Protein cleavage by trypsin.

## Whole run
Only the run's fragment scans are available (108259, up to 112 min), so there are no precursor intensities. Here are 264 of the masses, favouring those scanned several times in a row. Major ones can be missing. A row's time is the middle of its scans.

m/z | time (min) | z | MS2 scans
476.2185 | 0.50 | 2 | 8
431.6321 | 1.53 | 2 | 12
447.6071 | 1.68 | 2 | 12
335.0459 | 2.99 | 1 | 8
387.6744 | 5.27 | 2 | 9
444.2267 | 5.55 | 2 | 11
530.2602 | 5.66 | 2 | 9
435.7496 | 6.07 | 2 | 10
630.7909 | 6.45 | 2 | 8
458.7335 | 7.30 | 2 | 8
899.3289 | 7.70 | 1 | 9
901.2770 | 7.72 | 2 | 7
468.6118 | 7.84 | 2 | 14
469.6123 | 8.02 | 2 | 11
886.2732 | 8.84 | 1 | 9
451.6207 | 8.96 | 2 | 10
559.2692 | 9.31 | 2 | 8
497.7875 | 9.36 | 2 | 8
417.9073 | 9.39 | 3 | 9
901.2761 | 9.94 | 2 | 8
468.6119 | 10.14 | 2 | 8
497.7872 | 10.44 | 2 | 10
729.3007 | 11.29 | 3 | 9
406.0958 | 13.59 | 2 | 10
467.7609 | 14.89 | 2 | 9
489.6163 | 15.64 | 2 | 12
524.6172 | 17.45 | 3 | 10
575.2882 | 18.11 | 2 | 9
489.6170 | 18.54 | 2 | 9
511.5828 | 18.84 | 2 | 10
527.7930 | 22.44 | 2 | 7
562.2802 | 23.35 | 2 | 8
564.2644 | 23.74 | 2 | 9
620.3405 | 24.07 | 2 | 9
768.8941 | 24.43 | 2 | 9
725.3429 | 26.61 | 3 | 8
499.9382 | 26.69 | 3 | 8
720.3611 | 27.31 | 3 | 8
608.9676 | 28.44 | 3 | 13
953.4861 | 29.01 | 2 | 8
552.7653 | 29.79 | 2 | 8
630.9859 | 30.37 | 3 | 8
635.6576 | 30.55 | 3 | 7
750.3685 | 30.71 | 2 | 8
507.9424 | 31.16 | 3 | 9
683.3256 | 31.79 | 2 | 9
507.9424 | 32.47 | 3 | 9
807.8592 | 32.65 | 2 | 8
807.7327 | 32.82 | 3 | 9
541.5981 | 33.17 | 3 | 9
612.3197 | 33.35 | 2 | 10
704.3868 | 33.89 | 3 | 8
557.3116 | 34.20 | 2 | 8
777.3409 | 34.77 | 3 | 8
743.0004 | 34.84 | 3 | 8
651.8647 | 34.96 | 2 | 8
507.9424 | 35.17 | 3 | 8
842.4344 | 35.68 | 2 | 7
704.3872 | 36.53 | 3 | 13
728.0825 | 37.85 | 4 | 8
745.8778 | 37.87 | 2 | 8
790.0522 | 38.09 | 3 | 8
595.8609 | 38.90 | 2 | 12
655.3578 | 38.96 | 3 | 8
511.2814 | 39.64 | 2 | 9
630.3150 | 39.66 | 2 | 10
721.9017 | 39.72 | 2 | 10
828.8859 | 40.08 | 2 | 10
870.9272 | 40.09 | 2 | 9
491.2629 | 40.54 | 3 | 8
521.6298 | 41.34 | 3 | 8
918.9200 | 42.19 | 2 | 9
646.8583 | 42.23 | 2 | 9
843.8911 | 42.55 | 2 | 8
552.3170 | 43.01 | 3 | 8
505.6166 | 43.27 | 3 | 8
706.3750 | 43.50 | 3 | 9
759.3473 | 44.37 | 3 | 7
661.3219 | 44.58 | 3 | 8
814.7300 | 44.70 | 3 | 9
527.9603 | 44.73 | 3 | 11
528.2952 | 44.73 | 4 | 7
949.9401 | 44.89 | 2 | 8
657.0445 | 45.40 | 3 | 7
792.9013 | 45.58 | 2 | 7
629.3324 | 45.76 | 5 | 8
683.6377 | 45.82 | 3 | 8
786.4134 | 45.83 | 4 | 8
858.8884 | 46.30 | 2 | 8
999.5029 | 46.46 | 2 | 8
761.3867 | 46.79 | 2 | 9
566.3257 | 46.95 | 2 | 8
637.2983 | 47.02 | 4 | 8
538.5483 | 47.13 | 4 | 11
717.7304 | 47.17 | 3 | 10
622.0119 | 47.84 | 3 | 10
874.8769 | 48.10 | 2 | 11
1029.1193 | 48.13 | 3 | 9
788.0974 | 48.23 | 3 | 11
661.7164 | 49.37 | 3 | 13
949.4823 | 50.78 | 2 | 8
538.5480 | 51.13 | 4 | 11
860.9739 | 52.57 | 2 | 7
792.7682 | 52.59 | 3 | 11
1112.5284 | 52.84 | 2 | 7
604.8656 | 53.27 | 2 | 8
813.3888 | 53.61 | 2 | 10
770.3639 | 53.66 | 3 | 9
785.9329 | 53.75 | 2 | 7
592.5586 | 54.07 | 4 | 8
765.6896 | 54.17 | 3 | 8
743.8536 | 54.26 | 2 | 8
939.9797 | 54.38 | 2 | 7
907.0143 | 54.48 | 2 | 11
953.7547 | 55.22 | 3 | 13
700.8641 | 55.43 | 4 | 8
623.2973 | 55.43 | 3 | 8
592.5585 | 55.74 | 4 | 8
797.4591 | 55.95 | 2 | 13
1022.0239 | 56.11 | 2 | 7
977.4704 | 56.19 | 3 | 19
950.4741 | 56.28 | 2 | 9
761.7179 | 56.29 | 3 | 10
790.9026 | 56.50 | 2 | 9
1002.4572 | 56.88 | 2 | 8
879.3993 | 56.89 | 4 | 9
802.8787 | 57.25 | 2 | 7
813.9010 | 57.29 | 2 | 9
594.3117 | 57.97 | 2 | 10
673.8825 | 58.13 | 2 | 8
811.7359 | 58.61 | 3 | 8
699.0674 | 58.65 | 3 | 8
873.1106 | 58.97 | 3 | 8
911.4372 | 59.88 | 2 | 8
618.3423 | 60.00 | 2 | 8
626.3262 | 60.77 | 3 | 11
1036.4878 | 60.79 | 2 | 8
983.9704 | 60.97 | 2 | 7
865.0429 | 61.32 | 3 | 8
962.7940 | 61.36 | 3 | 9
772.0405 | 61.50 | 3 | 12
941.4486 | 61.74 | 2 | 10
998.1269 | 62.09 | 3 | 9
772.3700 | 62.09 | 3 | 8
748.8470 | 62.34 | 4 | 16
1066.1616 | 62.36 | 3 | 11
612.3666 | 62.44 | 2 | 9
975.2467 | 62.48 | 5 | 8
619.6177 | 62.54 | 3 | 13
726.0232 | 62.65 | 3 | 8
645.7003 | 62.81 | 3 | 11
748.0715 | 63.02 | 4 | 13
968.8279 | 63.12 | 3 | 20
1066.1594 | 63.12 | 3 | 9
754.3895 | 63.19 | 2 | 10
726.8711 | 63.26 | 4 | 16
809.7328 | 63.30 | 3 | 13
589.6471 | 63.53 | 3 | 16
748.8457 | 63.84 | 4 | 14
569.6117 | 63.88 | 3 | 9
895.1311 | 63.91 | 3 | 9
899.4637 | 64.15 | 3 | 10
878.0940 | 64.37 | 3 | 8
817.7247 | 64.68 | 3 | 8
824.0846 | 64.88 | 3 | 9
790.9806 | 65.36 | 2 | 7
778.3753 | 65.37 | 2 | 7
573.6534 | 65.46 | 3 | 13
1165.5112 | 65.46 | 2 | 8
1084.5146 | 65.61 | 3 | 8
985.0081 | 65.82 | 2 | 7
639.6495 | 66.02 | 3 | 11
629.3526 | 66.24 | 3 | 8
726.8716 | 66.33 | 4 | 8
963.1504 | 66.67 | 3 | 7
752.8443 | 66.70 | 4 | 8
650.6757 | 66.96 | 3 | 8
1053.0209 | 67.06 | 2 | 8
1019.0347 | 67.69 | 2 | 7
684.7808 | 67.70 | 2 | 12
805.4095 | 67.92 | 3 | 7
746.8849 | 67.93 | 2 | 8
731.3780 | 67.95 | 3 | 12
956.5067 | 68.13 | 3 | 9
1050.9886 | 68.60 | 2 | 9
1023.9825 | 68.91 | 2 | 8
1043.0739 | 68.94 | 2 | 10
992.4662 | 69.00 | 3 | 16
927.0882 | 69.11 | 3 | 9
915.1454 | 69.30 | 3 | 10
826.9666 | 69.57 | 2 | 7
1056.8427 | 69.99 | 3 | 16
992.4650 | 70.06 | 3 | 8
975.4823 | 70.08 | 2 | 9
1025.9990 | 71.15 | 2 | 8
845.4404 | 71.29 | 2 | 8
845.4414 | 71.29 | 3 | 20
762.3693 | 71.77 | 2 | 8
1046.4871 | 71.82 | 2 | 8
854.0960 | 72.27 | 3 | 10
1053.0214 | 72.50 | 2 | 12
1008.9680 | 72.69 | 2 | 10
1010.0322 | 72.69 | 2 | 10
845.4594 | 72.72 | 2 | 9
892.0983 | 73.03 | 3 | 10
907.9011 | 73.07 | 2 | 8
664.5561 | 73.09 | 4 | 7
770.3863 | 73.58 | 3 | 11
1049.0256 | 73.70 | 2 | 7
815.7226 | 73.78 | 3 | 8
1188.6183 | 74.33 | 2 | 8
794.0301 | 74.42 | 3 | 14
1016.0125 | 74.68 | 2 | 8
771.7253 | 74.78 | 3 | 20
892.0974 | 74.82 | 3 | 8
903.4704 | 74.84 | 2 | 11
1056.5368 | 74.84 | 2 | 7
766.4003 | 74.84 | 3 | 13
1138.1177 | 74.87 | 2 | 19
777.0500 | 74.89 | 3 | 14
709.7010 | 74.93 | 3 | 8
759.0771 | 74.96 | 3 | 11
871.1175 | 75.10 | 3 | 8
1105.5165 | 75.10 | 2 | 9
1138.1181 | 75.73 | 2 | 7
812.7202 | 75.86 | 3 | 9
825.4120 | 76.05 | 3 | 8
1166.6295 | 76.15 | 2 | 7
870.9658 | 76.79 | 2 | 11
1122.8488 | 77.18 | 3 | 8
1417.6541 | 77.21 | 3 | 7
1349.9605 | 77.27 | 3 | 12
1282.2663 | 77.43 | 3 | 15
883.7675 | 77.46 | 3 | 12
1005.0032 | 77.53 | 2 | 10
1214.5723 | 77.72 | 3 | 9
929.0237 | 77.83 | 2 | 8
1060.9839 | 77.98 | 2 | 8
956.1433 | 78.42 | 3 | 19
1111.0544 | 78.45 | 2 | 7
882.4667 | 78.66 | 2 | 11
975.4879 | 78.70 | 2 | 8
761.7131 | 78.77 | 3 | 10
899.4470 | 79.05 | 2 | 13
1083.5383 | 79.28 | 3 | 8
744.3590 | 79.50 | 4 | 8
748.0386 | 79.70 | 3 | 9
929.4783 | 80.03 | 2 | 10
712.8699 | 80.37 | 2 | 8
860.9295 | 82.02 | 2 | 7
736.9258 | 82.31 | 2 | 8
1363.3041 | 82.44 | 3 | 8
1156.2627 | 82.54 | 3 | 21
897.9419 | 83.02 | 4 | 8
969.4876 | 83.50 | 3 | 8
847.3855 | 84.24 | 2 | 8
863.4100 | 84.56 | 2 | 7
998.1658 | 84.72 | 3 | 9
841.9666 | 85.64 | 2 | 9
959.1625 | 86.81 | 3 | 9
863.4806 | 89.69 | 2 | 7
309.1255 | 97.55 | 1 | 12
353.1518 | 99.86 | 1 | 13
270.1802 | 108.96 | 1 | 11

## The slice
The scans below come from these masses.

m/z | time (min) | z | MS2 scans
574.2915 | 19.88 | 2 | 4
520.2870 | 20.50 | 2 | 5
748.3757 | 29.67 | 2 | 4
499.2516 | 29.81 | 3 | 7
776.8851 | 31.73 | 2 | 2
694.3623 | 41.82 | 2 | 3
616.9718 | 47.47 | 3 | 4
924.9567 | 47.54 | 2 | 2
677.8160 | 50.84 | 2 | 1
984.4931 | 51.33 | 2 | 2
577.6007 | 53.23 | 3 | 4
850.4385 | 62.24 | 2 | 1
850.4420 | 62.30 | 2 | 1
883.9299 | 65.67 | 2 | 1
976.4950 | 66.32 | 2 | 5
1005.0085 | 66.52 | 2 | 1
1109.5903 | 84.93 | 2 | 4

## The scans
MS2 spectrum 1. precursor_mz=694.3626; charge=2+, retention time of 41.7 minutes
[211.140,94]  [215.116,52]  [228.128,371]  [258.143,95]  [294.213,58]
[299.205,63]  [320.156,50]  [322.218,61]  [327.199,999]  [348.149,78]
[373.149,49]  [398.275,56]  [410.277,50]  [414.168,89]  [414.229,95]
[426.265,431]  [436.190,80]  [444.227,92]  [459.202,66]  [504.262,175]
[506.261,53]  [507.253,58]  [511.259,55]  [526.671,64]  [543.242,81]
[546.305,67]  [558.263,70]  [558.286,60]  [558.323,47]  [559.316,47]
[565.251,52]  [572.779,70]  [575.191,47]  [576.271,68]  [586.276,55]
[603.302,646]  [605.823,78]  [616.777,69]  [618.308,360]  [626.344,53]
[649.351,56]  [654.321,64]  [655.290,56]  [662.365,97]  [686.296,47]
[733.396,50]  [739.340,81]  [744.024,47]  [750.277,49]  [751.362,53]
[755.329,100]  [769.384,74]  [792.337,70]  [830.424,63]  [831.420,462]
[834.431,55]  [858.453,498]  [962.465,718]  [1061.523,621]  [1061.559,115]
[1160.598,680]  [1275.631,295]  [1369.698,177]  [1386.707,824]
What it could be:
* NIVVMNVNEVEK [about even, 50%]
* NLVVMNVNEVEK [about even, 50%]
The I/L forms fit the peaks equally well.
Marked peaks, assuming the first:
327.20 b3
962.47 y8
1160.60 y10
1061.52 y9
831.42 y7
426.27 b4
618.31 y5
504.26 y4
258.14 y2-H2O
444.23 int VVMN
459.20 int MNVN
654.32 b6-NH3
299.21 a3
398.28 a4

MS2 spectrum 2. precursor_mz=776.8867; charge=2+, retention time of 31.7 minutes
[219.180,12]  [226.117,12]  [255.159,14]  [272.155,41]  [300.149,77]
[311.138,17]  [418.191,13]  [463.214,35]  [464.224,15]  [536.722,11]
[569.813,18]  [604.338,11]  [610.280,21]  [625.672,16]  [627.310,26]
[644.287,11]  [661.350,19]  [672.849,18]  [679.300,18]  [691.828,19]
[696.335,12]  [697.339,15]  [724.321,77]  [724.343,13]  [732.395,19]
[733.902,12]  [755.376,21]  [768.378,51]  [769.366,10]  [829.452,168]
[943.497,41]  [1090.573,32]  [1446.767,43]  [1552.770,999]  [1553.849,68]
What it could be:
* (+57.02)-LEYFNPAGSVKDR [highly likely, 85%]
* something else [less likely, 15%]
Marked peaks:
829.45 y8
300.15 b2
724.32 b5
768.38 precursor-NH3++
272.16 a2
943.50 y9
463.21 b3
1090.57 y10
627.31 y11++
610.28 b4
691.83 y12++
732.40 y7
661.35 y6
226.12 int PAG
604.34 y5

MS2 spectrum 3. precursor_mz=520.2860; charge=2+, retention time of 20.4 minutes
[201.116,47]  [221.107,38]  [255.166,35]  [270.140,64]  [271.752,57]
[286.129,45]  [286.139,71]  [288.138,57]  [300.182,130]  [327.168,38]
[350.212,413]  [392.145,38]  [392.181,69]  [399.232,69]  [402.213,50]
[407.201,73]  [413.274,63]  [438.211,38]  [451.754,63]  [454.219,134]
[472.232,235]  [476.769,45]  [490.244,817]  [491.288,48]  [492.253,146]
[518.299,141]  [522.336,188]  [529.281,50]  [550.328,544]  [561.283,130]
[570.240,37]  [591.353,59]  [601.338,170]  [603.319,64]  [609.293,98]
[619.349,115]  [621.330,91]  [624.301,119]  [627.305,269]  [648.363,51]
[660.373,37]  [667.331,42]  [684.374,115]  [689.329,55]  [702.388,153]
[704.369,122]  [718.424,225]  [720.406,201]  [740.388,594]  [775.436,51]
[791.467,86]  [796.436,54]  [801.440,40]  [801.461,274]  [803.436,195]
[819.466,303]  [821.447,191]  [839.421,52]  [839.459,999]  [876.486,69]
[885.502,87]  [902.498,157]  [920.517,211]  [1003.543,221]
What it could be:
* SLVIHPATTT [almost certain, 99%]
Marked peaks:
839.46 y8
490.24 y5
740.39 y7
550.33 b5
819.47 b8
801.46 b8-H2O
627.31 y6
472.23 y5-H2O
718.42 b7
920.52 b9
821.45 y8-H2O
522.34 a5
902.50 b9-H2O
609.29 y6-H2O
791.47 a8
407.20 int HPAT
413.27 b4
451.75 b9-H2O++
476.77 y9++
221.11 y2

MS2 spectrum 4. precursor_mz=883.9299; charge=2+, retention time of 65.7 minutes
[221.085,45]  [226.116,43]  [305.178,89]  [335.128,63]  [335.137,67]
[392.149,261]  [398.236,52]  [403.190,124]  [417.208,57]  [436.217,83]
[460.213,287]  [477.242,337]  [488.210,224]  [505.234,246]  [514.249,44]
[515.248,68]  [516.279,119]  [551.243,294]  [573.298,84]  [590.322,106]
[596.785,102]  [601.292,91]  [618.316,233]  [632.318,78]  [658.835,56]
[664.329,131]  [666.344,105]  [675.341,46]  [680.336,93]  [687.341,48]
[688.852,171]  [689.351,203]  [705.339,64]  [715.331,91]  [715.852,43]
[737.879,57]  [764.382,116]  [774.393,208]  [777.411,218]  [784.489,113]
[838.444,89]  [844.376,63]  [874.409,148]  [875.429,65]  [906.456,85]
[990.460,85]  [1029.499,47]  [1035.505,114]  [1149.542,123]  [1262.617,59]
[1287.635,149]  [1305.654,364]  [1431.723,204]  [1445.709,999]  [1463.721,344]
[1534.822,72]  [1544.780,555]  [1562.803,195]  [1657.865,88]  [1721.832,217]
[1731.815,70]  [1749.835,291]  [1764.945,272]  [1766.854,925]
What it could be:
* GYNGLLNEEIIDMSAK [almost certain, 99%]
Marked peaks:
1766.85 precursor
477.24 a5
551.24 y5
392.15 b4
505.23 b5
618.32 b6
488.21 b5-NH3
777.41 y7
664.33 y6
1149.54 y10
1035.51 y9
590.32 a6
601.29 b6-NH3
715.33 b7-NH3
305.18 y3
906.46 y8
990.46 b9
436.22 y4
335.14 b3
875.43 precursor-NH3++
844.38 b8-NH3
1262.62 y11
398.24 int NGLL

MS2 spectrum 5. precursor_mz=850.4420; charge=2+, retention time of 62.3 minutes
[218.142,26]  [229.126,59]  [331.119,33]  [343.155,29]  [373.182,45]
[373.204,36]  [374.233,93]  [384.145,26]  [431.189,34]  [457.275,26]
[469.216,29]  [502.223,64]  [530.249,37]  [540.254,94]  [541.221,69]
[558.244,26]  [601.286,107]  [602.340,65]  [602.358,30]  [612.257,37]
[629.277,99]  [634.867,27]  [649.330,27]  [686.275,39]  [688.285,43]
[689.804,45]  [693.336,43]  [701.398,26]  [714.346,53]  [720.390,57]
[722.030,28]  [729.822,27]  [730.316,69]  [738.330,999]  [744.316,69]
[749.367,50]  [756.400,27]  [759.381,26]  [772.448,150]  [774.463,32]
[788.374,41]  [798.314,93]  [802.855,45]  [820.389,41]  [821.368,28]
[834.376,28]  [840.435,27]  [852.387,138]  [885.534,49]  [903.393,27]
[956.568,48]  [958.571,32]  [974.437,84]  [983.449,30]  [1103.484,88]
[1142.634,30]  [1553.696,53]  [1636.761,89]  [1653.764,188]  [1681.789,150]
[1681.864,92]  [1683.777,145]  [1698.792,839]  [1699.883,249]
What it could be:
* NLDSGAADAIAVDIGVAK [highly likely, 90%]
Marked peaks:
772.45 y8
601.29 a7
629.28 b7
798.31 b9-NH3
374.23 y4
541.22 b6-NH3
744.32 b8
885.53 y9
956.57 y10
530.25 a6
612.26 b7-NH3
602.36 y6
1142.63 y12
343.16 b3
558.24 b6
701.40 y7

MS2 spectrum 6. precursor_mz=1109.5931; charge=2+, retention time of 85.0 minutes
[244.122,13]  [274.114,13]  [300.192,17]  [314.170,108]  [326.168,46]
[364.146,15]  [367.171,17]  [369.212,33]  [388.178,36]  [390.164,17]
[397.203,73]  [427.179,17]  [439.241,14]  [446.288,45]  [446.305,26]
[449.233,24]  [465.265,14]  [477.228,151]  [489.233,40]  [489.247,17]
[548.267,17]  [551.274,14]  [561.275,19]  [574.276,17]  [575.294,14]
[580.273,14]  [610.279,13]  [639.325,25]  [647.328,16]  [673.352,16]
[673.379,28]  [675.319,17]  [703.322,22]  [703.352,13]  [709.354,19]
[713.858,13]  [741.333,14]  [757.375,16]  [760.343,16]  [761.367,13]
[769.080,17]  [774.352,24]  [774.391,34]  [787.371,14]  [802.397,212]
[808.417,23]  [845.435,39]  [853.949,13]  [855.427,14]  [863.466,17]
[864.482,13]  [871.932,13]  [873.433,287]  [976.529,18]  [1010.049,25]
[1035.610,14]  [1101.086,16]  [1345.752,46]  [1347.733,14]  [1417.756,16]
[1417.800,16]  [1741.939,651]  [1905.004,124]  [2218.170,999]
What it could be:
* AELYPEVAPNTVNNFISLVK [highly likely, 90%]
Marked peaks:
2218.17 precursor
1741.94 y16
873.43 b8
802.40 b7
477.23 b4
1905.00 y17
314.17 b3
326.17 int PEV
1345.75 y12
489.23 int YPEV
845.44 a8
673.38 y12++
446.31 y4
703.32 b6
390.16 int YPE
489.25 int NNFI
574.28 b5
300.19 int SLV
1101.09 precursor-NH3++
855.43 b8-H2O

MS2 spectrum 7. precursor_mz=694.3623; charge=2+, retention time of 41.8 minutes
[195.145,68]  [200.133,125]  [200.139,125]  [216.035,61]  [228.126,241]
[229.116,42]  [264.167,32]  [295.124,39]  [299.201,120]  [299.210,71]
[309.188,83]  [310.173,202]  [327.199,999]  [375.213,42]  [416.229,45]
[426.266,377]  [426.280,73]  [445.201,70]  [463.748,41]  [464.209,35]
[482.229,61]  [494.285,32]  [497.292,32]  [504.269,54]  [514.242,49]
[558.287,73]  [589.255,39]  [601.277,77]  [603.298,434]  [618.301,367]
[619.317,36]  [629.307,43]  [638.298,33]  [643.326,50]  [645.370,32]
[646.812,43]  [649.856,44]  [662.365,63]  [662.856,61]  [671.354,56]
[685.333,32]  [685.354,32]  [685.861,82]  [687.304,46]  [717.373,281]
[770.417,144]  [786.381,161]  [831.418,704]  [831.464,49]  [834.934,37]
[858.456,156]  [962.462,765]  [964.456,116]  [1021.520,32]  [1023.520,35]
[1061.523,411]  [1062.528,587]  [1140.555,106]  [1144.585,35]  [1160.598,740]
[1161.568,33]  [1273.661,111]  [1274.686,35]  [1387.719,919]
What it could be:
* NIVVMNVNEVEK [about even, 50%]
* NLVVMNVNEVEK [about even, 50%]
The I/L forms fit the peaks equally well.
Marked peaks, assuming the first:
327.20 b3
1387.72 precursor
962.46 y8
1160.60 y10
831.42 y7
1061.52 y9
426.27 b4
618.30 y5
717.37 y6
310.17 b3-NH3
770.42 b7
200.14 a2
1273.66 y11
309.19 b3-H2O
685.86 precursor-NH3++
601.28 y5-NH3
299.21 a3
671.35 b6
504.27 y4
229.12 int EV
685.35 precursor-H2O++

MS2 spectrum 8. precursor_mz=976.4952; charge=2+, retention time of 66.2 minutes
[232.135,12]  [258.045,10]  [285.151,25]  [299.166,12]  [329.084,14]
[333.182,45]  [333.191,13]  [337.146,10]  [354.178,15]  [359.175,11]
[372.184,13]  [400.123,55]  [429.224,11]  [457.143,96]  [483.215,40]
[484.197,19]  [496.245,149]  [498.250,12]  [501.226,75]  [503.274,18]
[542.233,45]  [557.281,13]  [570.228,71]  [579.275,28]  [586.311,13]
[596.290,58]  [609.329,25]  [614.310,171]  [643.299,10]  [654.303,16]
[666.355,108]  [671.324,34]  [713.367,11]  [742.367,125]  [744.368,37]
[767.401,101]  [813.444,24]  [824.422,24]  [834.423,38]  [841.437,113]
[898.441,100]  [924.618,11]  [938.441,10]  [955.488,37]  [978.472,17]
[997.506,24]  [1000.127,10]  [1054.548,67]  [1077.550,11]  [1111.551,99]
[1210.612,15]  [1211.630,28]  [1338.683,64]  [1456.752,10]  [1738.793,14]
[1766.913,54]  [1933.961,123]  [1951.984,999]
What it could be:
* GQVSELGAVNVMTGIYTGR [almost certain, 99%]
Marked peaks:
1951.98 precursor
614.31 b6
496.25 y4
742.37 b8
841.44 b9
666.36 y6
767.40 y7
898.44 y8
1111.55 y10
501.23 b5
1054.55 b11
1338.68 y13
596.29 b6-H2O
1766.91 y17
483.22 b5-H2O
834.42 y16++
955.49 b10
671.32 b7
609.33 y5
285.15 b3
824.42 b9-NH3
997.51 y9
813.44 a9
484.20 b5-NH3
654.30 b7-NH3
354.18 b4-H2O
1210.61 y11
333.19 y3
372.18 b4
232.14 y2
938.44 b10-NH3
1456.75 b15

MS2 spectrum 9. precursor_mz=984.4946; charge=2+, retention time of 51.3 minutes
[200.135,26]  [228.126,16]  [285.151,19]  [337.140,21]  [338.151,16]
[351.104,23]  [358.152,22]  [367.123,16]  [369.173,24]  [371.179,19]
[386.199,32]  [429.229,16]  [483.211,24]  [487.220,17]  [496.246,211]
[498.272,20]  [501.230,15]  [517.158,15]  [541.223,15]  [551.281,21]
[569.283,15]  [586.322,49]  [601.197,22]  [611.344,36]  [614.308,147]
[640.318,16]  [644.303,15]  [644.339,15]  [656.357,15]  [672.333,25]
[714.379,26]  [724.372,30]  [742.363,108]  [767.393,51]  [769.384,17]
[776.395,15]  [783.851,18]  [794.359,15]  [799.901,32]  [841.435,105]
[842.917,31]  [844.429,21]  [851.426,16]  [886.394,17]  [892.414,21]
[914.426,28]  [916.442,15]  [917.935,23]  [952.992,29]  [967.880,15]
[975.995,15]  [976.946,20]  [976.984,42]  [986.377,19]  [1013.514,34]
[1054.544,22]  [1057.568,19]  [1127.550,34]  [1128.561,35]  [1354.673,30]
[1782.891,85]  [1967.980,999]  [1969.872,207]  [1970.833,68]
Compared with scan 8, this peptide measures about 16.00 Da heavier. The peaks in common include that scan's b3, b5, b6, b8, b9, b11, y4 and y7. Shifted by that mass: scan 8's y8 to 914.43, y9 to 1013.51, y10 to 1127.55, y13 to 1354.67, y17 to 1782.89.
What it could be:
* GQVSELGAVNVM(+15.99)TGIYTGR [almost certain, 99%]
Marked peaks:
1967.98 precursor
496.25 y4
614.31 b6
742.36 b8
841.44 b9
1782.89 y17
767.39 y7
1128.56 y10 13C
1013.51 y9
1127.55 y10
1354.67 y13
724.37 b8-H2O
914.43 y8
483.21 b5-H2O
1054.54 b11
285.15 b3
429.23 int VSEL
640.32 y12-H2O++
976.00 precursor-NH3++
501.23 b5

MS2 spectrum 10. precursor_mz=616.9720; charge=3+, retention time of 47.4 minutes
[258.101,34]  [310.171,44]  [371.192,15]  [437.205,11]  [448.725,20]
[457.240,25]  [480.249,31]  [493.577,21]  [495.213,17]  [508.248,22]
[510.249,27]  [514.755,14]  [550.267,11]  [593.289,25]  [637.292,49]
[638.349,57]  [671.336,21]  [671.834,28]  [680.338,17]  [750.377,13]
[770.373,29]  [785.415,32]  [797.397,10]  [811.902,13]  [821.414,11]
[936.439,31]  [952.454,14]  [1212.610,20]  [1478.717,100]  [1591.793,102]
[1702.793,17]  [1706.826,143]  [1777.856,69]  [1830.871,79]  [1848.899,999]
What it could be:
* AADLHELADQFKAEYK [almost certain, 99%]
Marked peaks:
1848.90 precursor
1706.83 y14
1591.79 y13
1478.72 y12
1777.86 y15
638.35 y5
637.29 b6
310.17 y2
785.42 y6
936.44 b9
770.37 b14++
671.83 y11++ 13C
510.25 y4
593.29 y15+++
457.24 y7++
508.25 b5
671.34 y11++
448.73 y7-NH3++
1212.61 y10
1702.79 b15
495.21 int DLHE
371.19 b4
514.76 y8++
750.38 b7
821.41 b8
550.27 y9++

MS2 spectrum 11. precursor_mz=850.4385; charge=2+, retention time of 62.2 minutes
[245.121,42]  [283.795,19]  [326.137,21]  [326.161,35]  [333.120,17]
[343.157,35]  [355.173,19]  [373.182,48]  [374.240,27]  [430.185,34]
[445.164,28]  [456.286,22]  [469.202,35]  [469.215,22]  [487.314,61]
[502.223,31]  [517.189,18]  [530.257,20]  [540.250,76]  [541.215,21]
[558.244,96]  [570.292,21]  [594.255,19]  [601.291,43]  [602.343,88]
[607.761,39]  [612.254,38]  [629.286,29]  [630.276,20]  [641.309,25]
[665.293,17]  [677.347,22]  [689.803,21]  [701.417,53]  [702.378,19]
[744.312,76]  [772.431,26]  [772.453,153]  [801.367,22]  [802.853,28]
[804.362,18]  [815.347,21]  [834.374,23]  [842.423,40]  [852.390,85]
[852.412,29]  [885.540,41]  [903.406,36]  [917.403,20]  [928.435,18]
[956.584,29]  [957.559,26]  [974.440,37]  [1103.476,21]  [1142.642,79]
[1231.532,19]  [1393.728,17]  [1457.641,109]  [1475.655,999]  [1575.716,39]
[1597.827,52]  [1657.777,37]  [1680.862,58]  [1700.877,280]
Same precursor as scan 5 and at about the same time. The peaks in common include that scan's b6, b7, b8, y4, y8, y9, y10 and y12.
What it could be:
* NLDSGAADAIAVDIGVAK [almost certain, 99%]
Marked peaks:
772.45 y8
558.24 b6
602.34 y6
1142.64 y12
744.31 b8
540.25 b6-H2O
701.42 y7
601.29 a7
885.54 y9
612.25 b7-NH3
343.16 b3
469.20 b5-H2O
430.19 b4
629.29 b7
956.58 y10
374.24 y4
815.35 b9
326.14 b3-NH3
541.22 b6-NH3
530.26 a6
928.44 b10

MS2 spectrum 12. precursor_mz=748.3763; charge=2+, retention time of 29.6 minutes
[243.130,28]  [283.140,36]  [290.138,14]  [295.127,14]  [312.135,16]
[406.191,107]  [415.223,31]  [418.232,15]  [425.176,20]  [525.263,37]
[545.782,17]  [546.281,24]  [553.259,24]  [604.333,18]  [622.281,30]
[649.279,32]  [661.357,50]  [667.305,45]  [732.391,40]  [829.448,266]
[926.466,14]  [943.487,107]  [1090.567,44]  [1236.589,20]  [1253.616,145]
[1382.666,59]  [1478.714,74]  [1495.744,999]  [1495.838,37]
Compared with scan 2, this peptide measures about 57.02 Da lighter. Shared peaks include that scan's y5, y6, y7, y8, y9 and y10. Moved by the same mass: scan 2's b2 to 243.13, b3 to 406.19, b4 to 553.26, b5 to 667.31.
What it could be:
* LEYFNPAGSVKDR [almost certain, 99%]
Marked peaks:
1495.74 precursor
829.45 y8
1253.62 y11
943.49 y9
406.19 b3
1382.67 y12
661.36 y6
667.31 b5
1090.57 y10
732.39 y7
525.26 a4
283.14 int NPA
415.22 y8++
243.13 b2
553.26 b4
425.18 int YFN
1236.59 y11-NH3
604.33 y5
545.78 y10++
418.23 y3
926.47 y9-NH3
290.14 y2

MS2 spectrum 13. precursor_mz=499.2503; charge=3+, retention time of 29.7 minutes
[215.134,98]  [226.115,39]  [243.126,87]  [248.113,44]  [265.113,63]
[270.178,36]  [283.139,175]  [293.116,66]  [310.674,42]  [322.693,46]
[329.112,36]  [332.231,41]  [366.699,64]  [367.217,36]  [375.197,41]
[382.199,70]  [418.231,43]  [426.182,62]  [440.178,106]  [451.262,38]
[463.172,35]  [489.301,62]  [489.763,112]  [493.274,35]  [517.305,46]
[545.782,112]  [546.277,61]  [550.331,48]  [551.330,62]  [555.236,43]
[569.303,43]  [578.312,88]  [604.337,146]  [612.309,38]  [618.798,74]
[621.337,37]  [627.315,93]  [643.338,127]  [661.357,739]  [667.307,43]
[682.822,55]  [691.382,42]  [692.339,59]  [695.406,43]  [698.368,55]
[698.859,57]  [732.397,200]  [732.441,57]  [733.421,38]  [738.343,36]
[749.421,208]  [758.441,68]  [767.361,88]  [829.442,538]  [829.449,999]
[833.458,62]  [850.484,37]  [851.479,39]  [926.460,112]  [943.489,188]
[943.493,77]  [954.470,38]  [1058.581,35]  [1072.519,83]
Same neutral mass as scan 12, in a different charge state and at about the same time. Shared peaks include scan 12's b5, y3, y5, y6, y7, y8, y9 and y10++.
What it could be:
* LEYFNPAGSVKDR [almost certain, 99%]
Marked peaks:
829.45 y8
661.36 y6
732.40 y7
283.14 int NPA
604.34 y5
643.34 y6-H2O
545.78 y10++
926.46 y9-NH3
440.18 int EYF
215.13 a2
627.32 y11++
943.49 y9
618.80 y11-NH3++
366.70 y7++
682.82 y12-H2O++
517.31 y4
418.23 y3
667.31 b5

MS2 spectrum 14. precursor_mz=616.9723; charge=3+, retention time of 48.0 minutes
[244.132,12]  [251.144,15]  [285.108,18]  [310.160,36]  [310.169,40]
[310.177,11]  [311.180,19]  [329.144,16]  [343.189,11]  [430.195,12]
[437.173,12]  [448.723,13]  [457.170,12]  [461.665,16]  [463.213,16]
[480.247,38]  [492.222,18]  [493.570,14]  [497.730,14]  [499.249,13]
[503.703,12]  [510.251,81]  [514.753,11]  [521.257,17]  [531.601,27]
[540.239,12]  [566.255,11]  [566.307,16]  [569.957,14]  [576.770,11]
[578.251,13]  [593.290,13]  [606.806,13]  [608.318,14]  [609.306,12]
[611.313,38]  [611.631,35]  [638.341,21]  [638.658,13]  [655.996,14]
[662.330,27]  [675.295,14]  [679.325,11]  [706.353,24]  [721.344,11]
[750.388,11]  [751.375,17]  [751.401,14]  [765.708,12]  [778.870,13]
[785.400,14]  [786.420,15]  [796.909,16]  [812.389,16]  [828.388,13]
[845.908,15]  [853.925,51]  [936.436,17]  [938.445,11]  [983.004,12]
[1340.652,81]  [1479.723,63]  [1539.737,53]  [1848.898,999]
The same precursor as scan 10. The peaks in common include scan 10's b7, b9, y2, y4, y5, y6, y8++ and y15+++.
What it could be:
* AADLHELADQFKAEYK [highly likely, 90%]
Marked peaks:
1848.90 precursor
510.25 y4
1539.74 b14
853.93 y14++
662.33 y11-H2O++
638.34 y5
936.44 b9
785.40 y6
448.72 y7-NH3++
593.29 y15+++
606.81 y10++
514.75 y8++
310.18 y2
750.39 b7

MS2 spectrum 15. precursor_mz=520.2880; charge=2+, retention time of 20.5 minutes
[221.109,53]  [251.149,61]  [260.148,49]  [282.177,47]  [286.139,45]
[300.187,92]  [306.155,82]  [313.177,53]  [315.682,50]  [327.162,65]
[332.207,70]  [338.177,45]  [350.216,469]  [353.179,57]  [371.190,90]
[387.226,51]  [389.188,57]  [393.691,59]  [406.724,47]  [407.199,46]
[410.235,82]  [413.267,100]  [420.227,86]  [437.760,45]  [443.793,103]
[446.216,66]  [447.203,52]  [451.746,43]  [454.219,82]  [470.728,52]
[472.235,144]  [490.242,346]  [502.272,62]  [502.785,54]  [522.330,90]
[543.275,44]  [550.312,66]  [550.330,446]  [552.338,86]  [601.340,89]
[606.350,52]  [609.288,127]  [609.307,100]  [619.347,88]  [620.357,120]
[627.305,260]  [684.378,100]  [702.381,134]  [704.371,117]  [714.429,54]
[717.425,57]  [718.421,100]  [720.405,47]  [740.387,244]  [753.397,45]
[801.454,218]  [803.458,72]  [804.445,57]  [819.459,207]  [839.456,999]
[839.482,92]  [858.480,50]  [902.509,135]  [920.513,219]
Same precursor as scan 3 and at about the same time. Recurring here: scan 3's b7, b8, b9, y2, y5, y6, y7 and y8.
What it could be:
* SLVIHPATTT [almost certain, 99%]
Marked peaks:
839.46 y8
350.22 int VIH
550.33 b5
490.24 y5
627.31 y6
740.39 y7
920.51 b9
801.45 b8-H2O
819.46 b8
472.24 y5-H2O
902.51 b9-H2O
609.29 y6-H2O
413.27 b4
718.42 b7
300.19 b3
371.19 int PATT
420.23 y8++
306.16 int HPA
410.24 b8++
251.15 int IH
221.11 y2
282.18 b3-H2O
407.20 int HPAT

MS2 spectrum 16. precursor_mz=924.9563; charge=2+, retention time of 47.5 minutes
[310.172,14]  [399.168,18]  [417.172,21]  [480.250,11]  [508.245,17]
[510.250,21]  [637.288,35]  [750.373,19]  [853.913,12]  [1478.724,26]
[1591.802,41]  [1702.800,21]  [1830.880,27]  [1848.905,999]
The same neutral mass as scan 14, at another charge and at about the same time. The peaks in common include scan 14's b7, y2, y4 and y14++.
What it could be:
* AADLHELADQFKAEYK [almost certain, 99%]
Marked peaks:
1848.91 precursor
1591.80 y13
637.29 b6
1478.72 y12
1702.80 b15
510.25 y4
750.37 b7
508.25 b5
310.17 y2
853.91 y14++
480.25 a5

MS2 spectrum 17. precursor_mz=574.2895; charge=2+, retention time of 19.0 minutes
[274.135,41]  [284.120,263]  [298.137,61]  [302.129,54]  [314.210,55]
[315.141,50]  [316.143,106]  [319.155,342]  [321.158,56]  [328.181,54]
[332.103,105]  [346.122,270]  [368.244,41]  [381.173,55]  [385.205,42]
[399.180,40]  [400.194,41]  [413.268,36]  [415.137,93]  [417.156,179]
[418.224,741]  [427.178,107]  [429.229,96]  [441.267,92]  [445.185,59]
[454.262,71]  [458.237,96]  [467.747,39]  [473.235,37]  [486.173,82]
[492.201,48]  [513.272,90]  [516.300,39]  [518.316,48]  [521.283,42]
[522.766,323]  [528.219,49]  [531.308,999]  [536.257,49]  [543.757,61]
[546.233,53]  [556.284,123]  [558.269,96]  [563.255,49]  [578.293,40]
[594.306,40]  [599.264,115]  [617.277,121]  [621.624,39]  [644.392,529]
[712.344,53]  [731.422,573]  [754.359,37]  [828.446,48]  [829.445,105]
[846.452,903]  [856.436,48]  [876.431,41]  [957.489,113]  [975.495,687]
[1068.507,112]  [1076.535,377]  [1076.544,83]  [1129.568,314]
What it could be:
* ATEDSIIVDGK [almost certain, 99%]
Marked peaks:
531.31 y5
846.45 y8
418.22 y4
975.50 y9
731.42 y7
644.39 y6
319.16 y3
346.12 int TED
284.12 b3-H2O
417.16 b4
617.28 b6
599.26 b6-H2O
957.49 y9-H2O
332.10 int EDS
429.23 int DSII
441.27 int IIVD
1076.54 y10
486.17 b5-H2O
302.13 b3
712.34 b7-H2O
828.45 y8-H2O
385.21 int IVDG
274.14 a3

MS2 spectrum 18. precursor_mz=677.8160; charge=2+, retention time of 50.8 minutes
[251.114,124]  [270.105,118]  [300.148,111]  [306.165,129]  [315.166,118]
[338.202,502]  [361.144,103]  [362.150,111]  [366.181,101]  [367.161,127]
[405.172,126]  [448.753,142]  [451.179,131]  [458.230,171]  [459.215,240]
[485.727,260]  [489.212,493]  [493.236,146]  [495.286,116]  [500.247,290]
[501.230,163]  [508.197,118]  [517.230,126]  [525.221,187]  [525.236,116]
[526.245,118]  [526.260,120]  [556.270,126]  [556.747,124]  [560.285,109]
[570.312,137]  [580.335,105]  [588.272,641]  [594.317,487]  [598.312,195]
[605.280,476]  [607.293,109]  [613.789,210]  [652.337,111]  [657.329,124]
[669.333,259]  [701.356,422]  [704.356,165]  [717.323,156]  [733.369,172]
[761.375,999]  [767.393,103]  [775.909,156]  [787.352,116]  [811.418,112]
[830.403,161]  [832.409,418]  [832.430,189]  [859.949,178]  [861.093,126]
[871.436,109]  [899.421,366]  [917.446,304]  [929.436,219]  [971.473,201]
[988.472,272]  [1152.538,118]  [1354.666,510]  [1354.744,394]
What it could be:
* TMQQVLESAYAN [almost certain, 99%]
Marked peaks:
588.27 b5
489.21 b4
701.36 b6
899.42 b8-H2O
917.45 b8
988.47 b9
830.40 b7
451.18 int ESAY
367.16 y3
508.20 y5-NH3
525.24 y5
560.29 a5

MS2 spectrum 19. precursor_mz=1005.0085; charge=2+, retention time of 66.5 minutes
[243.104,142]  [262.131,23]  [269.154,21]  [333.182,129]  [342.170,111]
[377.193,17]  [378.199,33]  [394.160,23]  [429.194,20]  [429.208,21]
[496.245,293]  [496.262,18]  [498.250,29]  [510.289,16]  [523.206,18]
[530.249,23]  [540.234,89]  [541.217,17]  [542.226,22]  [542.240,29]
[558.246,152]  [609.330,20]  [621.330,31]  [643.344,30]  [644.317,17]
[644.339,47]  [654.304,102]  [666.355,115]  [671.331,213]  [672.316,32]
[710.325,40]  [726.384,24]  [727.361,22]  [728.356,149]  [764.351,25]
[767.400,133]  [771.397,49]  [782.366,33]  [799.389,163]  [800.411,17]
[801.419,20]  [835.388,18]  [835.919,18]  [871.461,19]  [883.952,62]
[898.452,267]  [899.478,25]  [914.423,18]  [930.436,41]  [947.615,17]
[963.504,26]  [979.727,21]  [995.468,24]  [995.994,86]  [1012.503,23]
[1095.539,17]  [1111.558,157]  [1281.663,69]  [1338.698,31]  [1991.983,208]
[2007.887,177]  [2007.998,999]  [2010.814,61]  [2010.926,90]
Against scan 8, this peptide measures about 57.03 Da heavier. Shared peaks include that scan's y3, y4, y5, y6, y7 and y13. Moved by the same mass: scan 8's b3 to 342.17, b4 to 429.21, b5 to 558.25, b6 to 671.33, b7 to 728.36.
What it could be:
* (+57.02)-GQVSELGAVNVMTGIYTGR [more likely than not, 70%]
* something else [less likely, 30%]
Marked peaks:
496.25 y4
898.45 b9
671.33 b6
799.39 b8
1111.56 b11
558.25 b5
728.36 b7
243.10 b2
767.40 y7
333.18 y3
666.36 y6
342.17 b3
654.30 b6-NH3
540.23 b5-H2O
995.99 precursor-H2O++
1281.66 y12
883.95 y17++
771.40 a8
378.20 int IYT
782.37 b8-NH3
1338.70 y13
726.38 y14++
995.47 b10-NH3
530.25 a5
1012.50 b10
429.21 b4
609.33 y5
541.22 b5-NH3

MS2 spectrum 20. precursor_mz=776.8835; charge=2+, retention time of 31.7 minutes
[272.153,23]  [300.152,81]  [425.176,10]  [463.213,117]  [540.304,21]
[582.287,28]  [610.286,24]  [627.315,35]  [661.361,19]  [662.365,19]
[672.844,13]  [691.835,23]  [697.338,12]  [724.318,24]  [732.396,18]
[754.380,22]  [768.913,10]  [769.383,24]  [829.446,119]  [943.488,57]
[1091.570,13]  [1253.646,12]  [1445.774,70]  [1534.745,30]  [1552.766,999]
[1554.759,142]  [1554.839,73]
The same precursor as scan 2 and at about the same time. Shared peaks include that scan's b4, b5, y6, y7, y8, y9, y11++ and y12++.
What it could be:
* (+57.02)-LEYFNPAGSVKDR [highly likely, 85%]
* something else [less likely, 15%]
Marked peaks:
1552.77 precursor
829.45 y8
463.21 b3
300.15 b2
943.49 y9
627.32 y11++
582.29 a4
610.29 b4
724.32 b5
691.84 y12++
661.36 y6
732.40 y7
425.18 int YFN

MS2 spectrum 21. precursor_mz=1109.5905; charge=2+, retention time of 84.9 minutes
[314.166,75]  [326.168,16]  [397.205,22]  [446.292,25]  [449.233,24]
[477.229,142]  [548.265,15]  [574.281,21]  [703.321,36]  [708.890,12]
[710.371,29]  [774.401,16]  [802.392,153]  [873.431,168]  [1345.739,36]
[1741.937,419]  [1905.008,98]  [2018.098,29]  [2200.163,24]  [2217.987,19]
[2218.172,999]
Same precursor as scan 6 and at about the same time. The peaks in common include that scan's b4, b5, b6, b7, b8, y12, y16 and y17.
What it could be:
* AELYPEVAPNTVNNFISLVK [highly likely, 90%]
Marked peaks:
2218.17 precursor
1741.94 y16
873.43 b8
802.39 b7
477.23 b4
1905.01 y17
314.17 b3
703.32 b6
1345.74 y12
2018.10 y18
446.29 y4
449.23 a4
397.21 int PEVA
574.28 b5
326.17 int PEV
774.40 a7
708.89 y13++

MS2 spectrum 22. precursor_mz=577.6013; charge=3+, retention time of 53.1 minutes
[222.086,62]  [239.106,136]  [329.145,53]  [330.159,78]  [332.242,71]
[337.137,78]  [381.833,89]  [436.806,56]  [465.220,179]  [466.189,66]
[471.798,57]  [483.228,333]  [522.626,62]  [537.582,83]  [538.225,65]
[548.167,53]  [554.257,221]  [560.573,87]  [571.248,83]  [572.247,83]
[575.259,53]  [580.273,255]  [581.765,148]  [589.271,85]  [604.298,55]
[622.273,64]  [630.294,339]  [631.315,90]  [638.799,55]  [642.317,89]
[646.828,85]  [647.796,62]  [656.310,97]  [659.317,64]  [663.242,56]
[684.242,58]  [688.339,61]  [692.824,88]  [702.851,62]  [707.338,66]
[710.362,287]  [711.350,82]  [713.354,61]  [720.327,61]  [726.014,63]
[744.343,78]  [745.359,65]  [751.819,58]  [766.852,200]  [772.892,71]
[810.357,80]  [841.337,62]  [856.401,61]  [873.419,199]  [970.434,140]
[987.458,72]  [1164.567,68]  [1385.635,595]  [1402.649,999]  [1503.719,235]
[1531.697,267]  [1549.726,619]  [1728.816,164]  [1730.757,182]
What it could be:
* HTPFFNNYRPQFY [almost certain, 99%]
Marked peaks:
1402.65 b11
1549.73 b12
1385.64 b11-NH3
630.29 b5
483.23 b4
710.36 y5
1531.70 b12-H2O
580.27 b9-H2O++
554.26 y4
766.85 b12-NH3++
873.42 y6
465.22 b4-H2O
970.43 y7-NH3
692.82 b11-H2O++
589.27 b9++
744.34 b6
987.46 y7
841.34 b7-NH3
856.40 y6-NH3
329.15 y2

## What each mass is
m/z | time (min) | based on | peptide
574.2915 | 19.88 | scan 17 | ATEDSIIVDGK
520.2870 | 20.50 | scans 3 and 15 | SLVIHPATTT
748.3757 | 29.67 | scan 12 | LEYFNPAGSVKDR
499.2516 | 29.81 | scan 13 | LEYFNPAGSVKDR
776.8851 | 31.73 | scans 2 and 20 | (+57.02)-LEYFNPAGSVKDR
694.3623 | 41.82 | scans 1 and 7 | NIVVMNVNEVEK (I or L uncertain)
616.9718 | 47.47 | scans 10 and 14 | AADLHELADQFKAEYK
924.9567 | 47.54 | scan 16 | AADLHELADQFKAEYK
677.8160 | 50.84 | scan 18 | TMQQVLESAYAN
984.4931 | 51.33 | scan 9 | GQVSELGAVNVM(+15.99)TGIYTGR
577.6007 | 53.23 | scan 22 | HTPFFNNYRPQFY
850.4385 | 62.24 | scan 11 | NLDSGAADAIAVDIGVAK
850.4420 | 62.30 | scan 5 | NLDSGAADAIAVDIGVAK
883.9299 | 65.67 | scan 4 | GYNGLLNEEIIDMSAK
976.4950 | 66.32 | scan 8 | GQVSELGAVNVMTGIYTGR
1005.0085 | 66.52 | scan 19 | (+57.02)-GQVSELGAVNVMTGIYTGR (uncertain)
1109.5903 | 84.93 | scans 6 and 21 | AELYPEVAPNTVNNFISLVK